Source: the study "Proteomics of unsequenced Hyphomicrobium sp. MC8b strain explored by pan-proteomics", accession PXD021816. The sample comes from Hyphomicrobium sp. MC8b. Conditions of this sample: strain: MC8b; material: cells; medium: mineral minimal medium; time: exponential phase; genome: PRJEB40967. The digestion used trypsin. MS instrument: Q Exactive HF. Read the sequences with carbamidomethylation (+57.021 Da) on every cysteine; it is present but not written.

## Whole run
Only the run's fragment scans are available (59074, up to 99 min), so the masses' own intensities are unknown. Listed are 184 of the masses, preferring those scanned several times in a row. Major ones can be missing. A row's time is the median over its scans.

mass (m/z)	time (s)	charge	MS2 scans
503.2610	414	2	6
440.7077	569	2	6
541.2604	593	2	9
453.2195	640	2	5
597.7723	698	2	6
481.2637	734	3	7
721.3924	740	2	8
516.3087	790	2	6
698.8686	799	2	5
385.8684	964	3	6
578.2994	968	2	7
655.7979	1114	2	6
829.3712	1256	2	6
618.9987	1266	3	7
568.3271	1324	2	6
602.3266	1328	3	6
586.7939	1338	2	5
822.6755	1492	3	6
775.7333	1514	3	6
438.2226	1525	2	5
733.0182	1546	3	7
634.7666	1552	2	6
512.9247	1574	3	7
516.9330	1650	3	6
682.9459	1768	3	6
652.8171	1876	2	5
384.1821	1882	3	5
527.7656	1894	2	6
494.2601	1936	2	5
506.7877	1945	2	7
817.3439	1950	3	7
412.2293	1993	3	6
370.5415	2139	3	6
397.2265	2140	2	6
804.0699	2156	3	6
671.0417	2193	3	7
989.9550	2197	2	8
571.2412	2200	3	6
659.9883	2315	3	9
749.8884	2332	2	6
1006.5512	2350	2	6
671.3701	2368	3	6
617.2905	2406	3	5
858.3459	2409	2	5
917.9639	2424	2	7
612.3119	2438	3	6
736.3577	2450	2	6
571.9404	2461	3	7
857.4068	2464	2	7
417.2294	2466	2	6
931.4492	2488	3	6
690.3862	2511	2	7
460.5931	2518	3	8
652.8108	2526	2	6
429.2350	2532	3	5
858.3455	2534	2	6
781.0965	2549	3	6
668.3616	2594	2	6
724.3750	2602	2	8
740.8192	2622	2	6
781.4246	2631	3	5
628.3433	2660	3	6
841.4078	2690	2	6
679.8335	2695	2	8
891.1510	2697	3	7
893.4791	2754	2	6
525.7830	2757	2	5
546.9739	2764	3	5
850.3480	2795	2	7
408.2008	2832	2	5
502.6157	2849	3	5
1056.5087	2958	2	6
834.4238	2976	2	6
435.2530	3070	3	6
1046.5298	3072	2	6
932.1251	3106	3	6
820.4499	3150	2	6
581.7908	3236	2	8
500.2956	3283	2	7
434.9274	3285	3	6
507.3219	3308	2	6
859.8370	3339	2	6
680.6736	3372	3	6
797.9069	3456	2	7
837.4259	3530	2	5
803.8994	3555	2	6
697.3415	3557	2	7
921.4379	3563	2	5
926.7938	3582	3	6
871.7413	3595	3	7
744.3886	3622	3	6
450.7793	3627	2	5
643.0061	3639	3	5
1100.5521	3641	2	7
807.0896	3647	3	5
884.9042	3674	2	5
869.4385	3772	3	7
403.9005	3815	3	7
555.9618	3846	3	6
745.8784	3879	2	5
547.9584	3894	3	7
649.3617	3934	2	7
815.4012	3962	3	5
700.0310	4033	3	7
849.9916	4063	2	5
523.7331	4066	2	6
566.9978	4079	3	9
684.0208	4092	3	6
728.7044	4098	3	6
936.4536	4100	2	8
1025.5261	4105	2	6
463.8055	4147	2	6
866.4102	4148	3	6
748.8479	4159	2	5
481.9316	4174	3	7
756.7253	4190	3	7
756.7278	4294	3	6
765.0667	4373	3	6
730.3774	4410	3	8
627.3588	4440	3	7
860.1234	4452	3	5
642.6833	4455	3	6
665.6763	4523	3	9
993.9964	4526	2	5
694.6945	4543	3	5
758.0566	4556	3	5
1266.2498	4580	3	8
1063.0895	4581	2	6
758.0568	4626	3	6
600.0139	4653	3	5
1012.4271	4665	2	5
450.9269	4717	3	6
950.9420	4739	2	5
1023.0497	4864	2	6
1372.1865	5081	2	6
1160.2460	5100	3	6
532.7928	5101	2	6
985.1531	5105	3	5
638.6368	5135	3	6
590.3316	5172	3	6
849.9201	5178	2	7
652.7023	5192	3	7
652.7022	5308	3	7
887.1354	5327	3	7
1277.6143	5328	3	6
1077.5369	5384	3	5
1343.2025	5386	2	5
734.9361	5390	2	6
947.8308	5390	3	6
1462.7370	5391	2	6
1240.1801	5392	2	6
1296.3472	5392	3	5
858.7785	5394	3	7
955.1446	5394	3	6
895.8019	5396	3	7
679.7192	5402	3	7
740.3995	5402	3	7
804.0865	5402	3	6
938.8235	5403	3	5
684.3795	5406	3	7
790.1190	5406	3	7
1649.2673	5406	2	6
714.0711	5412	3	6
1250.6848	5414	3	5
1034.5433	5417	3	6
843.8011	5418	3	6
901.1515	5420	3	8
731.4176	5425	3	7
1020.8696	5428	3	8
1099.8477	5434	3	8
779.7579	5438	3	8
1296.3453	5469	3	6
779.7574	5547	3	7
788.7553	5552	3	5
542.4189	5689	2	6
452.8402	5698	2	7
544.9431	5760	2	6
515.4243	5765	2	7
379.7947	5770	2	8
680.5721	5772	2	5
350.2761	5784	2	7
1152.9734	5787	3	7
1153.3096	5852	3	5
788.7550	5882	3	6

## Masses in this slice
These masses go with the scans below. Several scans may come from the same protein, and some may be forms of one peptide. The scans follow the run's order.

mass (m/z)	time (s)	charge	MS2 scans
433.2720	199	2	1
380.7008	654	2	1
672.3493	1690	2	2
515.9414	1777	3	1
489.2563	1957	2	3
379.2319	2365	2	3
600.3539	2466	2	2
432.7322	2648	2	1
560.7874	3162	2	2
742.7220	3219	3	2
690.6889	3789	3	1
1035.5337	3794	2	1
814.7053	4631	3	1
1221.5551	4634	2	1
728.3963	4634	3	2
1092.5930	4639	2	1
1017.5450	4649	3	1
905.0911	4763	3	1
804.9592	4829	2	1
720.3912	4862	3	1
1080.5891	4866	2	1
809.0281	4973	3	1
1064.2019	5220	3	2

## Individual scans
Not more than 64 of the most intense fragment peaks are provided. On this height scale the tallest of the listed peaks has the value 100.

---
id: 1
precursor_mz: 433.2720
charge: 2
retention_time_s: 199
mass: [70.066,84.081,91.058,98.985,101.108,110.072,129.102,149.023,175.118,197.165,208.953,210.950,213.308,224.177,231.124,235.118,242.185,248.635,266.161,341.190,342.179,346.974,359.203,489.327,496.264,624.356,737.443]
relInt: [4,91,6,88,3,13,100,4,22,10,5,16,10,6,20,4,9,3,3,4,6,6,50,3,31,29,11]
Ion assignments: 70.07 -> P immonium, 84.08 -> K-NH3 immonium, 101.11 -> a(1), 110.07 -> H immonium, 175.12 -> y(1), 224.18 -> b(2)-H2O, 242.19 -> b(2), 248.64 -> y(4)²⁺, 341.19 -> y(3)-H2O, 342.18 -> y(3)-NH3, 359.20 -> y(3), 489.33 -> b(4)-H2O, 496.26 -> y(4), 624.36 -> y(5), 737.44 -> y(6)
First choice: KLKHPSR (99%)

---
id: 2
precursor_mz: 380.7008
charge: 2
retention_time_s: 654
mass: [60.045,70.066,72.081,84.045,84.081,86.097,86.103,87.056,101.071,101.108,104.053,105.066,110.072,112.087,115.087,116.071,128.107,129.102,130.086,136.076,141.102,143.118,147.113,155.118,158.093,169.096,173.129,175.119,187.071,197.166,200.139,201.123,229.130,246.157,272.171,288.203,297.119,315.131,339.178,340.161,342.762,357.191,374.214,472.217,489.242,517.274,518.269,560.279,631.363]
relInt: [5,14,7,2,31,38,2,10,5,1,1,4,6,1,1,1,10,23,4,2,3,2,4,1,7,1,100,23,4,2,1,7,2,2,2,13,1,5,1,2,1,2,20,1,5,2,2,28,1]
Ion assignments: 60.05 -> a(1), 84.05 -> Q-NH3 immonium, 86.10 -> L/I immonium, 101.07 -> Q immonium, 112.09 -> R-NH3 immonium, 158.09 -> y(1)-NH3, 173.13 -> a(2), 175.12 -> y(1), 187.07 -> internal-AD, 201.12 -> b(2), 229.13 -> y(2)-NH3, 246.16 -> y(2), 315.13 -> internal-ADQ, 357.19 -> y(3)-NH3, 374.21 -> y(3), 472.22 -> y(4)-NH3, 489.24 -> y(4), 560.28 -> y(5)
First choice: SIADQAR (90%)

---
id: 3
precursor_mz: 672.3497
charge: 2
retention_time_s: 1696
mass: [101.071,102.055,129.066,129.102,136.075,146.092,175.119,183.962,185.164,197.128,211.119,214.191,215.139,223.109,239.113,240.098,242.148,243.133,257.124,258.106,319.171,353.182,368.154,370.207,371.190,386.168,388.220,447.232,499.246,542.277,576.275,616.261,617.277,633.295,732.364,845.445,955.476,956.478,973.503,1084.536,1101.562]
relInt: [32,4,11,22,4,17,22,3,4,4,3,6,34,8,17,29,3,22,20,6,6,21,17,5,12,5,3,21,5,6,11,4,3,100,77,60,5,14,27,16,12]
Ion assignments: no ion series assigned
First choice: none found

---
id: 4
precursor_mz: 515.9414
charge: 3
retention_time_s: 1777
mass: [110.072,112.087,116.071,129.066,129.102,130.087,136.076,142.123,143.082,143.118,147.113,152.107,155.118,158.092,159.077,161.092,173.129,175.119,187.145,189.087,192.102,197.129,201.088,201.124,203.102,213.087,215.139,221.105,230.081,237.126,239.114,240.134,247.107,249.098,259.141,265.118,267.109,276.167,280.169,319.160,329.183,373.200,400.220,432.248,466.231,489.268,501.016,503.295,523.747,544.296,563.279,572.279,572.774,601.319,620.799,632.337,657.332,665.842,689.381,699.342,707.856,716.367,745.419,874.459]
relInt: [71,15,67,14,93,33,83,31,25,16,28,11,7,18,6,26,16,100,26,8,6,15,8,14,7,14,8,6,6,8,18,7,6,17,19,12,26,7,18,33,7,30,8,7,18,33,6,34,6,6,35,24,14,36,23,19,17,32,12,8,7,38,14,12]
Ion assignments: 112.09 -> R-NH3 immonium, 158.09 -> y(1)-NH3, 175.12 -> y(1), 187.15 -> a(2), 197.13 -> b(2)-H2O, 215.14 -> b(2), 259.14 -> y(2)-NH3, 276.17 -> y(2), 329.18 -> internal-GAVT, 503.30 -> y(5), 544.30 -> y(10)²⁺, 601.32 -> y(11)²⁺, 632.34 -> y(6), 657.33 -> y(12)-NH3²⁺, 665.84 -> y(12)²⁺, 707.86 -> y(13)-NH3²⁺, 716.37 -> y(13)²⁺, 745.42 -> y(7), 874.46 -> y(8)
First choice: LTENGRELEGAVTR with an M+1 precursor (99%)

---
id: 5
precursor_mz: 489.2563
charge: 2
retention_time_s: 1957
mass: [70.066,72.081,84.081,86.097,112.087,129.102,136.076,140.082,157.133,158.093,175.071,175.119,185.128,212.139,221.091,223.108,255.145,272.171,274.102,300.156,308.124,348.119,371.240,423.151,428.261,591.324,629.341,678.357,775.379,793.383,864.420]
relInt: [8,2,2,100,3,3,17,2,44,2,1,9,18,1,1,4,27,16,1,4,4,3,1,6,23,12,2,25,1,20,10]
Ion assignments: 70.07 -> P immonium, 72.08 -> V immonium, 86.10 -> L/I immonium, 112.09 -> R-NH3 immonium, 136.08 -> Y immonium, 157.13 -> a(2), 158.09 -> y(1)-NH3, 175.12 -> y(1), 185.13 -> b(2), 221.09 -> internal-YG, 255.15 -> y(2)-NH3, 272.17 -> y(2), 274.10 -> internal-ADS, 300.16 -> b(3), 308.12 -> internal-SYG, 371.24 -> y(3), 423.15 -> internal-DSYG, 428.26 -> y(4), 591.32 -> y(5), 678.36 -> y(6), 775.38 -> y(7)-H2O, 793.38 -> y(7), 864.42 -> y(8)
First choice: LADSYGVPR (99%)

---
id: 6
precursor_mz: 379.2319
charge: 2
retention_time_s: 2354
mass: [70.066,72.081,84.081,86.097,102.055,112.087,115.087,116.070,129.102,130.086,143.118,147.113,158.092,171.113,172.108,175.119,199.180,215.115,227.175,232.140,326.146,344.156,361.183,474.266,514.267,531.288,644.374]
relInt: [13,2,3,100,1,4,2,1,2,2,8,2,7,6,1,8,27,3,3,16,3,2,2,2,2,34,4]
Ion assignments: 86.10 -> L/I immonium, 102.06 -> E immonium, 112.09 -> R-NH3 immonium, 143.12 -> internal-IG-CO, 158.09 -> y(1)-NH3, 171.11 -> internal-IG, 175.12 -> y(1), 199.18 -> a(2), 215.12 -> y(2)-NH3, 227.18 -> b(2), 232.14 -> y(2), 344.16 -> y(3)-NH3, 361.18 -> y(3), 474.27 -> y(4), 514.27 -> y(5)-NH3, 531.29 -> y(5), 644.37 -> y(6)
First choice: LIGLEGR (99%)

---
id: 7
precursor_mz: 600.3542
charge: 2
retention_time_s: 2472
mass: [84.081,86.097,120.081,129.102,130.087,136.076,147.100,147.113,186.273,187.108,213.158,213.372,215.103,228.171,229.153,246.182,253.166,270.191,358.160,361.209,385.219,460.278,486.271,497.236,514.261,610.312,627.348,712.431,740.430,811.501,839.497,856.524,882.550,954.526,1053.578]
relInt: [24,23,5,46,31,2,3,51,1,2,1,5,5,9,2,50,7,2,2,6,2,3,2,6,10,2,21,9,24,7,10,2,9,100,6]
Ion assignments: 84.08 -> K-NH3 immonium, 86.10 -> L/I immonium, 129.10 -> y(1)-H2O, 130.09 -> y(1)-NH3, 147.11 -> y(1), 187.11 -> internal-VD-CO, 213.16 -> internal-IV, 215.10 -> internal-VD, 228.17 -> y(2)-H2O, 229.15 -> y(2)-NH3, 246.18 -> y(2), 253.17 -> b(2)-NH3, 270.19 -> b(2), 358.16 -> internal-DEI, 361.21 -> y(3), 385.22 -> b(3), 460.28 -> y(4), 497.24 -> b(4)-NH3, 514.26 -> b(4), 627.35 -> b(5), 712.43 -> a(6), 740.43 -> b(6), 811.50 -> a(7), 839.50 -> b(7), 954.53 -> b(8)
First choice: IRDEIIVDVK (99%)

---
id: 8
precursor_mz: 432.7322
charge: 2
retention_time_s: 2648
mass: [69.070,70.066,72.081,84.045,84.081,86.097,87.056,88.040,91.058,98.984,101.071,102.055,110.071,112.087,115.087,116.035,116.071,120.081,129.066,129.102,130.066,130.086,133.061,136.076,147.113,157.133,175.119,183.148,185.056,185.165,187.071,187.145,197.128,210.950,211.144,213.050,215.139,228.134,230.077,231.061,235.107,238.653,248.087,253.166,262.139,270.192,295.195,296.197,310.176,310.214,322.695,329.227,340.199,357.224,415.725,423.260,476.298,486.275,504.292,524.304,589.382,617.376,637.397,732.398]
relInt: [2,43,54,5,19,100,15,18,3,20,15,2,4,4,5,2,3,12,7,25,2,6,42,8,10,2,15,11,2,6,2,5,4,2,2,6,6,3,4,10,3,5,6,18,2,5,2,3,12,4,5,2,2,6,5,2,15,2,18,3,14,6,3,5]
Ion assignments: 86.10 -> L/I immonium, 87.06 -> N immonium, 88.04 -> D immonium, 112.09 -> R-NH3 immonium, 116.04 -> y(1)-NH3, 120.08 -> F immonium, 133.06 -> y(1), 230.08 -> y(2)-H2O, 231.06 -> y(2)-NH3, 248.09 -> y(2), 253.17 -> b(2)-NH3, 270.19 -> b(2), 329.23 -> a(3), 340.20 -> b(3)-NH3, 357.22 -> b(3), 476.30 -> a(4), 504.29 -> b(4), 589.38 -> a(5), 617.38 -> b(5), 732.40 -> b(6)
First choice: LRSFLDN (95%)

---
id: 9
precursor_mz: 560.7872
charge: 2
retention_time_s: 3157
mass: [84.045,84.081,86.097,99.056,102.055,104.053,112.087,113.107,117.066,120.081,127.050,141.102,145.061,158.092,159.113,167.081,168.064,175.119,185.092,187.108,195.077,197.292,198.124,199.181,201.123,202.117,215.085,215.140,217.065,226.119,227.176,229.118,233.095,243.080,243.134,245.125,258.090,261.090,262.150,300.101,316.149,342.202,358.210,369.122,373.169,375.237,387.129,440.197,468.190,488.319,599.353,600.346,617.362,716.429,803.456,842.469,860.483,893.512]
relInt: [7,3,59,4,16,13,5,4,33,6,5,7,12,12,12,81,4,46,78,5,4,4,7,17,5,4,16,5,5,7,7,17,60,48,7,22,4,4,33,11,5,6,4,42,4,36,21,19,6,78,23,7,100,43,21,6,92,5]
Ion assignments: 84.05 -> E-H2O immonium, 86.10 -> L/I immonium, 102.06 -> a(1), 104.05 -> M immonium, 112.09 -> R-NH3 immonium, 117.07 -> internal-GS-CO, 127.05 -> internal-GS-H2O, 145.06 -> internal-GS, 158.09 -> y(1)-NH3, 159.11 -> internal-SV-CO, 175.12 -> y(1), 187.11 -> internal-SV, 199.18 -> internal-LL-CO, 201.12 -> internal-LS, 215.14 -> internal-EL-CO, 227.18 -> internal-LL, 229.12 -> internal-VE, 233.10 -> a(2), 243.08 -> b(2)-H2O, 243.13 -> internal-EL, 245.13 -> y(2)-NH3, 261.09 -> b(2), 262.15 -> y(2), 300.10 -> b(3)-H2O, 316.15 -> internal-SVE, 342.20 -> internal-VEL, 358.21 -> y(3)-NH3, 373.17 -> internal-GSVE, 375.24 -> y(3), 387.13 -> b(4)-H2O, 488.32 -> y(4), 599.35 -> y(5)-H2O, 617.36 -> y(5), 716.43 -> y(6), 803.46 -> y(7), 842.47 -> y(8)-H2O, 860.48 -> y(8)
First choice: EMGSVELLSR (99%)

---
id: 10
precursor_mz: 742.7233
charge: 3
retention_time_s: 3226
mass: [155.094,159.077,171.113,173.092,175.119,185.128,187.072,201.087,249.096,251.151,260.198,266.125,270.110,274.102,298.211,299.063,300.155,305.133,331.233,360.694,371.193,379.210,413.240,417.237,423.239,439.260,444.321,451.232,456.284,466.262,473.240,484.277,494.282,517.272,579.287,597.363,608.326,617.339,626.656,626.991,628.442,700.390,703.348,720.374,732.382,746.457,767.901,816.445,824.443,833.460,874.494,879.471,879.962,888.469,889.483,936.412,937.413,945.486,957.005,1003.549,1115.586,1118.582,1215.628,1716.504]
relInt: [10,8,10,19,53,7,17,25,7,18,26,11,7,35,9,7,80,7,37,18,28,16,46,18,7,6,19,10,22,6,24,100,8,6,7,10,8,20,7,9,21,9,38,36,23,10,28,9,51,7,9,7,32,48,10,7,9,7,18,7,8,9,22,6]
Ion assignments: 159.08 -> internal-TG, 171.11 -> internal-GL, 173.09 -> a(2), 175.12 -> y(1), 185.13 -> internal-LA, 201.09 -> b(2), 251.15 -> internal-IH, 266.13 -> internal-HQ, 300.16 -> internal-GLE, 360.69 -> y(5)²⁺, 379.21 -> internal-IHQ, 413.24 -> internal-GLEI, 417.24 -> y(6)²⁺, 423.24 -> a(4), 451.23 -> b(4), 473.24 -> y(7)-NH3²⁺, 494.28 -> y(3), 579.29 -> b(5), 608.33 -> y(10)-H2O²⁺, 617.34 -> y(10)²⁺, 703.35 -> y(5)-NH3, 720.37 -> y(5), 732.38 -> y(12)²⁺, 767.90 -> y(13)²⁺, 816.45 -> y(6)-NH3, 824.44 -> y(14)²⁺, 833.46 -> y(6), 879.47 -> y(15)-H2O²⁺, 879.96 -> y(15)-NH3²⁺, 888.47 -> y(15)²⁺, 945.49 -> y(7)-NH3, 957.01 -> y(16)²⁺, 1115.59 -> y(9)-NH3
First choice: AEIHQLATETGLEIPEYRR (99%)

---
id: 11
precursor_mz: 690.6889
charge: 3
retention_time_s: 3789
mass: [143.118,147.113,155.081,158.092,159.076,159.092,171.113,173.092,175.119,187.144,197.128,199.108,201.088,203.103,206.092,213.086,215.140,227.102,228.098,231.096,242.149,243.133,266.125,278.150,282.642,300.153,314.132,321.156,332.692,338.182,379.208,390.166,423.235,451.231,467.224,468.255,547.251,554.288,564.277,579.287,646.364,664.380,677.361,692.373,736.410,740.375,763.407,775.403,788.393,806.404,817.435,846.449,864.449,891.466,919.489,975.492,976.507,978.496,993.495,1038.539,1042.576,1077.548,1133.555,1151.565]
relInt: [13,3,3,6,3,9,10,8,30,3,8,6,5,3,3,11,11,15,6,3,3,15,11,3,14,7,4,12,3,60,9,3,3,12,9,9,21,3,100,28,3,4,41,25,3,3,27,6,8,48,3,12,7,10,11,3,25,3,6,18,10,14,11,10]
Relative to scan 10, the neutral mass is about 156.10 Da lighter. Shared peaks include that scan's b(2), b(4), b(5) and y(1). Moved by the same mass, divided by the ion's charge: that scan's y(3) to 338.18 (y(2) here), y(5) to 564.28 (y(4) here), y(5)²⁺ to 282.64 (y(4)²⁺ here), y(6) to 677.36 (y(5) here).
Ion assignments: 143.12 -> internal-GL-CO, 158.09 -> y(1)-NH3, 159.08 -> internal-TG, 171.11 -> internal-GL, 173.09 -> a(2), 175.12 -> y(1), 199.11 -> internal-PE-CO, 201.09 -> b(2), 203.10 -> internal-TE-CO, 213.09 -> internal-TE-H2O, 215.14 -> internal-EI-CO, 227.10 -> internal-PE, 231.10 -> internal-TE, 242.15 -> internal-QL, 243.13 -> internal-EI, 266.13 -> internal-HQ, 282.64 -> y(4)²⁺, 300.15 -> internal-GLE, 321.16 -> y(2)-NH3, 338.18 -> y(2), 379.21 -> internal-IHQ, 390.17 -> internal-PEY, 423.24 -> a(4), 451.23 -> b(4), 467.22 -> y(3), 547.25 -> y(4)-NH3, 564.28 -> y(4), 579.29 -> b(5), 664.38 -> a(6), 677.36 -> y(5), 692.37 -> b(6), 763.41 -> b(7), 788.39 -> y(6)-H2O, 806.40 -> y(6), 846.45 -> b(8)-H2O, 864.45 -> b(8), 919.49 -> y(7), 975.49 -> b(9)-H2O, 976.51 -> y(8), 993.50 -> b(9), 1077.55 -> y(9), 1133.56 -> b(11)-H2O, 1151.57 -> b(11)
First choice: AEIHQLATETGLEIPEYR (99%)

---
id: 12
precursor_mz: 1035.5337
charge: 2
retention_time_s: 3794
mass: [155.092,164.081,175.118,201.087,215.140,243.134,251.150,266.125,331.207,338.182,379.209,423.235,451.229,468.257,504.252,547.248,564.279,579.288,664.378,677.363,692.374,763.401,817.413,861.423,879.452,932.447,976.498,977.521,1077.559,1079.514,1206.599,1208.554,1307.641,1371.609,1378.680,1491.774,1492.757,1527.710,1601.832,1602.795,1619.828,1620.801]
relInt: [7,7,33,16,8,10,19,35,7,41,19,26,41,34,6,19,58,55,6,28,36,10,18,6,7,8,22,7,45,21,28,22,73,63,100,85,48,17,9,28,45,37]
The same neutral mass as scan 11, in a different charge state and at about the same time. The peaks in common include scan 11's b(6), b(7), y(1), y(2), y(4), y(5), y(8) and y(9).
Ion assignments: 175.12 -> y(1), 201.09 -> b(2), 215.14 -> internal-EI-CO, 243.13 -> internal-EI, 251.15 -> internal-IH, 266.13 -> internal-HQ, 338.18 -> y(2), 379.21 -> internal-IHQ, 423.24 -> a(4), 451.23 -> b(4), 547.25 -> y(4)-NH3, 564.28 -> y(4), 579.29 -> b(5), 664.38 -> a(6), 677.36 -> y(5), 692.37 -> b(6), 763.40 -> b(7), 976.50 -> y(8), 1077.56 -> y(9), 1206.60 -> y(10), 1307.64 -> y(11), 1378.68 -> y(12), 1491.77 -> y(13), 1601.83 -> y(14)-H2O, 1602.80 -> y(14)-NH3, 1619.83 -> y(14)
First choice: AEIHQLATETGLEIPEYR (99%)

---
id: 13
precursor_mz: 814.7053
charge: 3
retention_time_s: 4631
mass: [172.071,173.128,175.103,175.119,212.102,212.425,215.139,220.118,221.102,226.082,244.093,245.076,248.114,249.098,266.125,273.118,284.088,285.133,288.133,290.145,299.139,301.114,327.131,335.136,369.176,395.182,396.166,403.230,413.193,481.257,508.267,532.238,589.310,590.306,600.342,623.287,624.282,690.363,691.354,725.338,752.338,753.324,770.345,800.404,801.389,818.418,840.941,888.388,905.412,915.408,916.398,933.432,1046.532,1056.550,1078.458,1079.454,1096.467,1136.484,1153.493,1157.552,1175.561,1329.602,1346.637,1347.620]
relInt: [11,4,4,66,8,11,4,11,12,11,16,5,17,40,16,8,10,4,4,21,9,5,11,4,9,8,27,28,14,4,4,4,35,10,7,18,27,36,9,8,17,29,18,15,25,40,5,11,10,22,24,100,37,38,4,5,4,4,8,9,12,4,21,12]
Ion assignments: 172.07 -> internal-GN, 175.12 -> y(1), 226.08 -> internal-NE-H2O, 244.09 -> internal-NE, 245.08 -> internal-DE, 248.11 -> b(2)-H2O, 249.10 -> b(2)-NH3, 266.13 -> b(2), 273.12 -> y(2)-NH3, 285.13 -> internal-HF, 288.13 -> internal-TW, 290.15 -> y(2), 299.14 -> internal-YY-CO, 301.11 -> internal-GNE, 327.13 -> internal-YY, 335.14 -> internal-YGN, 395.18 -> b(3)-H2O, 396.17 -> b(3)-NH3, 403.23 -> y(3), 413.19 -> b(3), 508.27 -> b(4)-H2O, 589.31 -> y(4), 623.29 -> b(5)-H2O, 624.28 -> b(5)-NH3, 690.36 -> y(5), 752.34 -> b(6)-H2O, 753.32 -> b(6)-NH3, 770.35 -> b(6), 800.40 -> y(6)-H2O, 801.39 -> y(6)-NH3, 818.42 -> y(6), 915.41 -> b(7)-H2O, 916.40 -> b(7)-NH3, 933.43 -> y(7), 1046.53 -> y(8), 1078.46 -> b(8)-H2O, 1079.45 -> b(8)-NH3, 1096.47 -> b(8), 1136.48 -> b(9)-NH3, 1153.49 -> b(9), 1157.55 -> y(9)-H2O, 1175.56 -> y(9), 1329.60 -> y(11)-NH3, 1346.64 -> y(11)
First choice: QHFIDEYYGNELDQTWLDR (99%)

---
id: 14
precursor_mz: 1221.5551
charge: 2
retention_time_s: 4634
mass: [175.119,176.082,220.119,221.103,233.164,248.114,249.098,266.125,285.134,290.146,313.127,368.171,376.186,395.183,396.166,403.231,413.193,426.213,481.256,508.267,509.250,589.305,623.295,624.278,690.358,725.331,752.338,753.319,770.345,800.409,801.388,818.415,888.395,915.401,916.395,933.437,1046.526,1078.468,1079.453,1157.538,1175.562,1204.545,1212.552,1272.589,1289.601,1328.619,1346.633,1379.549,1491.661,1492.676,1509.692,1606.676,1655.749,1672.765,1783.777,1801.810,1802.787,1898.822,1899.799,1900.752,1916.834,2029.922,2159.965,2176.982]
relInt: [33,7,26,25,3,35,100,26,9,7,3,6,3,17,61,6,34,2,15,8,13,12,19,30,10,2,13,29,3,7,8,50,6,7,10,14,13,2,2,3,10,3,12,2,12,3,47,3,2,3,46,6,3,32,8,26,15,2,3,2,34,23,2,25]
The same neutral mass as scan 13, at another charge and at about the same time. Shared peaks include scan 13's y(3), y(4), y(5), y(6), y(7), y(8), y(9) and y(11).
Ion assignments: 175.12 -> y(1), 248.11 -> b(2)-H2O, 249.10 -> b(2)-NH3, 266.13 -> b(2), 285.13 -> internal-HF, 290.15 -> y(2), 376.19 -> internal-FID, 395.18 -> b(3)-H2O, 396.17 -> b(3)-NH3, 403.23 -> y(3), 413.19 -> b(3), 508.27 -> b(4)-H2O, 509.25 -> b(4)-NH3, 589.31 -> y(4), 623.30 -> b(5)-H2O, 624.28 -> b(5)-NH3, 690.36 -> y(5), 752.34 -> b(6)-H2O, 753.32 -> b(6)-NH3, 770.35 -> b(6), 800.41 -> y(6)-H2O, 801.39 -> y(6)-NH3, 818.42 -> y(6), 915.40 -> b(7)-H2O, 916.40 -> b(7)-NH3, 933.44 -> y(7), 1046.53 -> y(8), 1078.47 -> b(8)-H2O, 1079.45 -> b(8)-NH3, 1157.54 -> y(18)²⁺, 1175.56 -> y(9), 1212.55 -> parent-H2O²⁺, 1272.59 -> y(10)-NH3, 1289.60 -> y(10), 1328.62 -> y(11)-H2O, 1346.63 -> y(11), 1379.55 -> b(11)-NH3, 1491.66 -> b(12)-H2O, 1492.68 -> y(12)-NH3, 1509.69 -> b(12), 1606.68 -> b(13)-H2O, 1655.75 -> y(13)-NH3, 1672.77 -> y(13), 1783.78 -> y(14)-H2O, 1801.81 -> y(14), 1898.82 -> y(15)-H2O, 1899.80 -> y(15)-NH3, 1916.83 -> y(15), 2029.92 -> y(16), 2159.97 -> y(17)-NH3, 2176.98 -> y(17)
First choice: QHFIDEYYGNELDQTWLDR (99%)

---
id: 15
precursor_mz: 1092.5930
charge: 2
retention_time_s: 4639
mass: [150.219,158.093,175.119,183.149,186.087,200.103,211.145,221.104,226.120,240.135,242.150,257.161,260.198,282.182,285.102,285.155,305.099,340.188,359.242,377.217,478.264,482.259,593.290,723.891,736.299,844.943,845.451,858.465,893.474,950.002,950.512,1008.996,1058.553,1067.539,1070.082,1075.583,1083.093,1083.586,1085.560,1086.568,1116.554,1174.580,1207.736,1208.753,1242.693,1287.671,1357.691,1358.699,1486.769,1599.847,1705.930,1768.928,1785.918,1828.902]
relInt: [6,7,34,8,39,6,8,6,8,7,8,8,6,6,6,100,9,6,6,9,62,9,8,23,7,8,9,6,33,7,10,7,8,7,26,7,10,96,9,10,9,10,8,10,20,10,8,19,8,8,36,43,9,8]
Ion assignments: 158.09 -> a(2), 175.12 -> y(1), 183.15 -> internal-LP-CO, 186.09 -> b(2), 211.15 -> internal-LP, 242.15 -> internal-IQ, 257.16 -> a(3), 285.16 -> b(3), 340.19 -> internal-PIE, 377.22 -> y(3), 478.26 -> y(4), 482.26 -> internal-PIEAA, 593.29 -> y(5), 723.89 -> y(13)²⁺, 844.94 -> y(15)²⁺, 845.45 -> y(7)-NH3, 893.47 -> y(16)²⁺, 950.00 -> y(17)²⁺, 950.51 -> y(17)²⁺ isotope, 1083.09 -> parent-H2O²⁺, 1083.59 -> parent-NH3²⁺, 1174.58 -> y(10)-NH3, 1287.67 -> y(11)-NH3, 1357.69 -> y(12)-H2O, 1358.70 -> y(12)-NH3, 1705.93 -> b(16), 1768.93 -> y(16)-NH3, 1785.92 -> y(16)
First choice: NAVLPIEAAIQSNLRDTTTR with an M+1 precursor (90%)

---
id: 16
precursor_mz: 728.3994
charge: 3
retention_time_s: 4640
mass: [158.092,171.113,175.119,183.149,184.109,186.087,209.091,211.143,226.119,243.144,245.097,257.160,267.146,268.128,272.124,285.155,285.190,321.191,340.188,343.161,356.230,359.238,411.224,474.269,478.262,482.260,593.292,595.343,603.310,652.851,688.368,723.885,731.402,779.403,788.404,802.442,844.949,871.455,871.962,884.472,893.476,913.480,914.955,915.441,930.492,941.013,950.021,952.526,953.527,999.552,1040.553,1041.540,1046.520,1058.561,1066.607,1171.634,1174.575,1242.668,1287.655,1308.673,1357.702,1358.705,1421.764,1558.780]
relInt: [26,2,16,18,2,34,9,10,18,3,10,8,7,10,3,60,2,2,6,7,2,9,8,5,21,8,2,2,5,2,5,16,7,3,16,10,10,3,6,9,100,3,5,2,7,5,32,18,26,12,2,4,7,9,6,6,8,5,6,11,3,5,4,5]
Ion assignments: 158.09 -> a(2), 171.11 -> internal-AV, 175.12 -> y(1), 183.15 -> internal-LP-CO, 186.09 -> b(2), 211.14 -> internal-LP, 257.16 -> a(3), 267.15 -> b(3)-H2O, 268.13 -> b(3)-NH3, 272.12 -> internal-EAA, 285.16 -> b(3), 340.19 -> internal-PIE, 411.22 -> internal-PIEA, 478.26 -> y(4), 482.26 -> internal-PIEAA, 593.29 -> y(5), 595.34 -> internal-PIEAAI, 652.85 -> y(11)²⁺, 688.37 -> y(12)²⁺, 723.89 -> y(13)²⁺, 779.40 -> y(14)-H2O²⁺, 788.40 -> y(14)²⁺, 844.95 -> y(15)²⁺, 884.47 -> y(16)-H2O²⁺, 893.48 -> y(16)²⁺, 941.01 -> y(17)-H2O²⁺, 950.02 -> y(17)²⁺, 999.55 -> y(18)²⁺, 1046.52 -> y(9)-NH3, 1174.58 -> y(10)-NH3, 1287.66 -> y(11)-NH3, 1358.71 -> y(12)-NH3, 1558.78 -> y(14)-NH3
First choice: NAVLPIEAAIQSNLRDTTTR (99%)

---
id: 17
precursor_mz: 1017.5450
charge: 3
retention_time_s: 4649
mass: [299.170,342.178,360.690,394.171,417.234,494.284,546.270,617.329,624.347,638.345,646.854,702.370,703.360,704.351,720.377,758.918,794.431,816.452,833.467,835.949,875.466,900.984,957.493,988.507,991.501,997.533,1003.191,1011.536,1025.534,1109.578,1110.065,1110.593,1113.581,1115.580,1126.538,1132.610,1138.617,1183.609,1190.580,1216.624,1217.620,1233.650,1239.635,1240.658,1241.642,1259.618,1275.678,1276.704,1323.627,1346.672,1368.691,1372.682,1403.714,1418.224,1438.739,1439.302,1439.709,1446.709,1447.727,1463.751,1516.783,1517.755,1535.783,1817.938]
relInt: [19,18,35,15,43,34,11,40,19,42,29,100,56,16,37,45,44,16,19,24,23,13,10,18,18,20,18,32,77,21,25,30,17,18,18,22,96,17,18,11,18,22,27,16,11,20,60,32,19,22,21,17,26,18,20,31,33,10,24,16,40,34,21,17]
Ion assignments: 360.69 -> y(5)²⁺, 417.23 -> y(6)²⁺, 494.28 -> y(3), 617.33 -> y(10)²⁺, 638.35 -> b(11)²⁺, 702.37 -> b(12)²⁺, 703.36 -> y(5)-NH3, 720.38 -> y(5), 758.92 -> b(13)²⁺, 794.43 -> b(14)²⁺, 816.45 -> y(6)-NH3, 833.47 -> y(6), 835.95 -> b(15)-H2O²⁺, 900.98 -> b(16)-NH3²⁺, 988.51 -> b(18)²⁺, 997.53 -> a(9), 1011.54 -> parent-H2O³⁺, 1025.53 -> b(9), 1109.58 -> b(20)²⁺, 1113.58 -> y(19)²⁺, 1115.58 -> y(9)-NH3, 1132.61 -> y(9), 1138.62 -> b(10), 1216.62 -> y(10)-NH3, 1233.65 -> y(10), 1239.64 -> y(21)-NH3²⁺, 1275.68 -> b(11), 1403.71 -> b(12), 1438.74 -> b(25)²⁺, 1446.71 -> y(12)-NH3, 1463.75 -> y(12), 1516.78 -> y(13)-H2O, 1517.76 -> y(13)-NH3, 1817.94 -> b(16)
First choice: GQVE(+14.02)QIRGE(+14.02)IHQLATETGLEIPEYRR (35%) / GQVEQIR(+14.02)GE(+14.02)IHQLATETGLEIPEYRR (30%)

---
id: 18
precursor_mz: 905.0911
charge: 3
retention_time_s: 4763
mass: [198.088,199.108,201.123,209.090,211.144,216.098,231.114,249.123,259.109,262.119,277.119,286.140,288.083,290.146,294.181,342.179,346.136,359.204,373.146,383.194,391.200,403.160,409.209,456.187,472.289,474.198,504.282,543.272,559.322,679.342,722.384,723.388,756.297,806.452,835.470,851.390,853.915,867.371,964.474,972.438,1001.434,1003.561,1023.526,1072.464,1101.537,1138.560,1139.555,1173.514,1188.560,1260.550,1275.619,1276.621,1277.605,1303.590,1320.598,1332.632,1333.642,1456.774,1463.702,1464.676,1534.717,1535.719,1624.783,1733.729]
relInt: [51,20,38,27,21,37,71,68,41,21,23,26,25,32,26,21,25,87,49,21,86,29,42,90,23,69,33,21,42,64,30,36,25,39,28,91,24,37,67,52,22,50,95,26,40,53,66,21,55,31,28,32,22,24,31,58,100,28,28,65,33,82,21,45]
Ion assignments: 199.11 -> a(2), 209.09 -> b(2)-H2O, 286.14 -> internal-IGD, 290.15 -> y(2), 383.19 -> internal-PIGD, 409.21 -> b(4)-H2O, 679.34 -> y(5), 851.39 -> y(7), 867.37 -> y(15)²⁺, 964.47 -> y(8), 972.44 -> y(17)²⁺, 1101.54 -> y(9), 1188.56 -> y(10), 1303.59 -> y(11), 1733.73 -> y(15)
First choice: EPISLETPIGDEEDSHLGDFIEDR (90%)
Probably mixed in: EFNTIAVDDGIAMGHDGMLYSLPSR, charge 3, m/z 903.76; its peaks: 277.12 -> b(2), 359.20 -> y(3), 472.29 -> y(4), 559.32 -> y(5), 722.38 -> y(6), 835.47 -> y(7), 1023.53 -> y(9), 1138.56 -> y(10), 1275.62 -> y(11), 1332.63 -> y(12), 1534.72 -> y(14)

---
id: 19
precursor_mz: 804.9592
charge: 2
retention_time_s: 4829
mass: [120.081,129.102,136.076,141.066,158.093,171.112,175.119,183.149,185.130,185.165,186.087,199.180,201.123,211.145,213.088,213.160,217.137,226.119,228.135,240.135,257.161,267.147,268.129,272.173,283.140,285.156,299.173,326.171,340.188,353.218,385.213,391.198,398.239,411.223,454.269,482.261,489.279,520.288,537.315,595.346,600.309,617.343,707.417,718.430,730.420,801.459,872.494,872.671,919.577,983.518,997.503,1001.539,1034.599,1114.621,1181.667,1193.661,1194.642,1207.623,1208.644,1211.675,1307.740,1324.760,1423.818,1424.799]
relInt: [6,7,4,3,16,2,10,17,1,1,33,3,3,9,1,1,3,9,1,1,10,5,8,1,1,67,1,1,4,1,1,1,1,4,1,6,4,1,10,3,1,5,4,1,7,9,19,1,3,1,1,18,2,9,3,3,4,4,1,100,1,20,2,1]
Against scan 16, the neutral mass is about 574.27 Da lighter. Shared peaks include that scan's b(2), b(3) and y(1).
Ion assignments: 158.09 -> a(2), 171.11 -> internal-AV, 175.12 -> y(1), 183.15 -> internal-LP-CO, 185.13 -> internal-AI, 185.17 -> internal-VL-CO, 186.09 -> b(2), 211.15 -> internal-LP, 213.16 -> internal-VL, 228.14 -> internal-NL, 257.16 -> a(3), 267.15 -> b(3)-H2O, 268.13 -> b(3)-NH3, 285.16 -> b(3), 340.19 -> internal-PIE, 398.24 -> b(4), 411.22 -> internal-PIEA, 482.26 -> internal-PIEAA, 489.28 -> y(4), 595.35 -> internal-PIEAAI, 600.31 -> y(5)-NH3, 617.34 -> y(5), 730.42 -> y(6), 801.46 -> y(7), 872.49 -> y(8), 983.52 -> y(9)-H2O, 1001.54 -> y(9), 1114.62 -> y(10), 1193.66 -> y(11)-H2O, 1194.64 -> y(11)-NH3, 1211.68 -> y(11), 1307.74 -> y(12)-NH3, 1324.76 -> y(12), 1423.82 -> y(13)
First choice: NAVLPIEAAIQSNLR (99%)

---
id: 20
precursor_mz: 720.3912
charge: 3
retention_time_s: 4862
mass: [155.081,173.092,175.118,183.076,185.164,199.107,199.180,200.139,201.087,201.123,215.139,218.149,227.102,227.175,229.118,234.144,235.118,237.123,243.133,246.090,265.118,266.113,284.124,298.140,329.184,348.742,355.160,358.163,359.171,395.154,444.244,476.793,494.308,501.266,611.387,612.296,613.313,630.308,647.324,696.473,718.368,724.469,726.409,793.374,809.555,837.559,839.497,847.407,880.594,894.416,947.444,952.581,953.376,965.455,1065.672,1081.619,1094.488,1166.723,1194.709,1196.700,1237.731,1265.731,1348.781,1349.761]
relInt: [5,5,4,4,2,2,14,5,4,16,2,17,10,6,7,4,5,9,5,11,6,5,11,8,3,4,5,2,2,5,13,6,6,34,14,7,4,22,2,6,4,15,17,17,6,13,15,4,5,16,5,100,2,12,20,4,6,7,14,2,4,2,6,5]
Ion assignments: 155.08 -> internal-GP, 173.09 -> internal-AT, 183.08 -> internal-EA-H2O, 199.11 -> internal-PE-CO, 199.18 -> a(2), 200.14 -> y(2)-H2O, 201.09 -> internal-EA, 201.12 -> y(2)-NH3, 215.14 -> internal-LE-CO, 218.15 -> y(2), 227.10 -> internal-PE, 227.18 -> b(2), 229.12 -> internal-DI, 237.12 -> internal-TY-CO, 243.13 -> internal-LE, 265.12 -> internal-TY, 266.11 -> internal-EGP-H2O, 284.12 -> internal-EGP, 298.14 -> internal-PEA, 329.18 -> y(3)-H2O, 355.16 -> internal-GPEA, 358.16 -> internal-DLE, 444.24 -> y(4), 476.79 -> b(8)²⁺, 501.27 -> y(5), 611.39 -> b(5), 612.30 -> y(6)-H2O, 630.31 -> y(6), 696.47 -> a(6), 724.47 -> b(6), 793.37 -> y(7), 809.56 -> a(7), 837.56 -> b(7), 894.42 -> y(8), 947.44 -> y(9)-H2O, 952.58 -> b(8), 965.46 -> y(9), 1065.67 -> b(9), 1094.49 -> y(10), 1194.71 -> b(10), 1265.73 -> b(11), 1348.78 -> b(12)-H2O, 1349.76 -> b(12)-NH3
First choice: ILLRDIIDLEATYEGPEAK (99%)

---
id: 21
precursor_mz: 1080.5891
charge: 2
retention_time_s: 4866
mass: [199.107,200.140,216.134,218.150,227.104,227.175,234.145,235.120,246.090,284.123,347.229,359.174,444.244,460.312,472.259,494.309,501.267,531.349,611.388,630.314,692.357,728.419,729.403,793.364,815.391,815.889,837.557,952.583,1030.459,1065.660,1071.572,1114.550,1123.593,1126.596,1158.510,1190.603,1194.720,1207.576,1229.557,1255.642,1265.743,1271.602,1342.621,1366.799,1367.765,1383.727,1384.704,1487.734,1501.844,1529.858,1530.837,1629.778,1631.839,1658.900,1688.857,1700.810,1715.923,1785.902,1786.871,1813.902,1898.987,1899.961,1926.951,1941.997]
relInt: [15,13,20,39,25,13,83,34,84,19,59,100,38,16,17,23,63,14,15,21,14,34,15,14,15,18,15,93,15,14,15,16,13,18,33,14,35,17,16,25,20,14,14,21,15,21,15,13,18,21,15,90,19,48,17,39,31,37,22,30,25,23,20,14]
Ion assignments: 200.14 -> y(2)-H2O, 218.15 -> y(2), 227.18 -> b(2), 284.12 -> internal-EGP, 444.24 -> y(4), 501.27 -> y(5), 611.39 -> b(5), 630.31 -> y(6), 793.36 -> y(7), 837.56 -> b(7), 952.58 -> b(8), 1065.66 -> b(9), 1071.57 -> parent-NH3²⁺, 1194.72 -> b(10), 1207.58 -> y(11), 1265.74 -> b(11), 1366.80 -> b(12), 1529.86 -> b(13), 1658.90 -> b(14), 1715.92 -> b(15), 1942.00 -> b(17)
First choice: ILLRDIIDLEATYEGPEAK with an M+1 precursor (99%)

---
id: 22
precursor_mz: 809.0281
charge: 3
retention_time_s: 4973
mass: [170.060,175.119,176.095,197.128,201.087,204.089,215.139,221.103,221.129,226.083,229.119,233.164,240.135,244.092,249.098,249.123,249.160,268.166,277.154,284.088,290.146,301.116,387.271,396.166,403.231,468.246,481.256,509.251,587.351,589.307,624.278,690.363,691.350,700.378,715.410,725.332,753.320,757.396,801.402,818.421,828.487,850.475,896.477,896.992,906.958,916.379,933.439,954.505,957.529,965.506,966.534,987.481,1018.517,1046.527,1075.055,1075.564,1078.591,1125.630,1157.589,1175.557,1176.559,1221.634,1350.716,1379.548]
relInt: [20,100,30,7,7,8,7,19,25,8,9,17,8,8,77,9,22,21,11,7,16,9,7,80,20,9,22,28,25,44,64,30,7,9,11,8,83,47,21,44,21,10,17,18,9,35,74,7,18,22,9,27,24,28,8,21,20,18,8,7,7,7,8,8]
Against scan 13, the neutral mass is about 17.03 Da lighter. Recurring here: that scan's y(2), y(3), y(4), y(5), y(6), y(7), y(8) and y(9). Shifted by that mass: that scan's b(2) to 249.10, b(3) to 396.17, b(6) to 753.32.
Ion assignments: 175.12 -> y(1), 221.10 -> a(2), 226.08 -> internal-NE-H2O, 229.12 -> internal-ID, 244.09 -> internal-NE, 249.10 -> b(2), 290.15 -> y(2), 301.12 -> internal-GNE, 396.17 -> b(3), 403.23 -> y(3), 481.26 -> a(4), 509.25 -> b(4), 589.31 -> y(4), 624.28 -> b(5), 690.36 -> y(5), 753.32 -> b(6), 801.40 -> y(6)-NH3, 818.42 -> y(6), 916.38 -> b(7), 933.44 -> y(7), 1046.53 -> y(8), 1175.56 -> y(9), 1176.56 -> y(9) isotope, 1379.55 -> b(11)
First choice: (-17.03)-QHFIDEYYGNELDQTWLDR (99%)

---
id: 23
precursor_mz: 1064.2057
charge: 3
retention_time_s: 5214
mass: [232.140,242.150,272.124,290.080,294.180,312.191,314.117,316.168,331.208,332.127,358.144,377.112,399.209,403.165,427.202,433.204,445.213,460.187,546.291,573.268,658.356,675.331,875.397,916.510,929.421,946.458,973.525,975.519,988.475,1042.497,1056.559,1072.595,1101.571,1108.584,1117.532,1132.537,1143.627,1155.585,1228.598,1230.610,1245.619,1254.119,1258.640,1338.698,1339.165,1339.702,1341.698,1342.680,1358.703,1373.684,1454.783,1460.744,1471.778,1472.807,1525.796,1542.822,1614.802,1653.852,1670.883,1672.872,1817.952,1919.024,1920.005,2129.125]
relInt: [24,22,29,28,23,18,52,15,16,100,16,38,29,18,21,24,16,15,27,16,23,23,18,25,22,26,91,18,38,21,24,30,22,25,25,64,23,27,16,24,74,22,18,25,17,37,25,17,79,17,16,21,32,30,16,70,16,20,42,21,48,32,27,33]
Ion assignments: 242.15 -> internal-IAG, 290.08 -> internal-CE, 294.18 -> internal-PLT-H2O, 312.19 -> internal-PLT, 314.12 -> b(3)-H2O, 316.17 -> internal-AMI, 332.13 -> b(3), 377.11 -> internal-CES, 403.17 -> internal-LCE, 427.20 -> b(4)-H2O, 433.20 -> y(4), 445.21 -> b(4), 460.19 -> internal-GLCE, 546.29 -> y(5), 573.27 -> b(6), 658.36 -> internal-PLTFQA, 675.33 -> y(6), 929.42 -> y(8)-NH3, 946.46 -> y(8), 1056.56 -> y(18)-NH3²⁺, 1108.58 -> y(19)²⁺, 1132.54 -> y(9), 1228.60 -> y(10)-NH3, 1245.62 -> y(10), 1258.64 -> b(22)²⁺, 1341.70 -> y(11)-NH3, 1358.70 -> y(11), 1373.68 -> y(24)²⁺, 1454.78 -> y(12)-NH3, 1471.78 -> y(12), 1525.80 -> y(13)-NH3, 1542.82 -> y(13), 1653.85 -> y(14)-NH3, 1670.88 -> y(14), 1817.95 -> y(15), 1919.02 -> y(16), 2129.13 -> y(18)
First choice: EAMIAGLCESPLTFQAIIIWRDELNDGK (99%)

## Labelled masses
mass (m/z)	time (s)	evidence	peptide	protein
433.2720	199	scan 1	KLKHPSR	rpoD
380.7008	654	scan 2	SIADQAR	rpoD
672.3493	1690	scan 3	unassigned	-
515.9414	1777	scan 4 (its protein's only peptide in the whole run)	LTENGRELEGAVTR with an M+1 precursor	dnaA (rests on one peptide)
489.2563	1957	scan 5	LADSYGVPR	rpoD
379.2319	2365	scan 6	LIGLEGR	rpoD
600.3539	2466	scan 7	IRDEIIVDVK	rpoD
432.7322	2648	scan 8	LRSFLDN	rpoD
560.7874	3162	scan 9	EMGSVELLSR	rpoD
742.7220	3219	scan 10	AEIHQLATETGLEIPEYRR	a variant or close relative of rpoD
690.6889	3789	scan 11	AEIHQLATETGLEIPEYR	a variant or close relative of rpoD
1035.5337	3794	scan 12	AEIHQLATETGLEIPEYR	a variant or close relative of rpoD
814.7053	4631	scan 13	QHFIDEYYGNELDQTWLDR	rpoD
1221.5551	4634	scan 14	QHFIDEYYGNELDQTWLDR	rpoD
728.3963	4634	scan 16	NAVLPIEAAIQSNLRDTTTR	rpoD
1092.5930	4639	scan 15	NAVLPIEAAIQSNLRDTTTR with an M+1 precursor	rpoD
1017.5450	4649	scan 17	GQVE(+14.02)QIRGE(+14.02)IHQLATETGLEIPEYRR (only a guess)	rpoD, if the peptide is right
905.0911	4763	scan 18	EPISLETPIGDEEDSHLGDFIEDR	rpoD
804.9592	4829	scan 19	NAVLPIEAAIQSNLR	rpoD
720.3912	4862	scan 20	ILLRDIIDLEATYEGPEAK	rpoD
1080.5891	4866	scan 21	ILLRDIIDLEATYEGPEAK with an M+1 precursor	rpoD
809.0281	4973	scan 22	(-17.03)-QHFIDEYYGNELDQTWLDR	rpoD
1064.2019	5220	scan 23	EAMIAGLCESPLTFQAIIIWRDELNDGK	rpoD

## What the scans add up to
- Scans 1, 2, 5, 6, 7, 8, 9, 10, 11, 12, 13, 14, 15, 16, 18, 19, 20, 21, 22 and 23: 15 peptides of RNA polymerase sigma factor RpoD (rpoD, A0A1I7NWS9, Hyphomicrobium facile) or of its close relatives. Scan 17 may belong here too.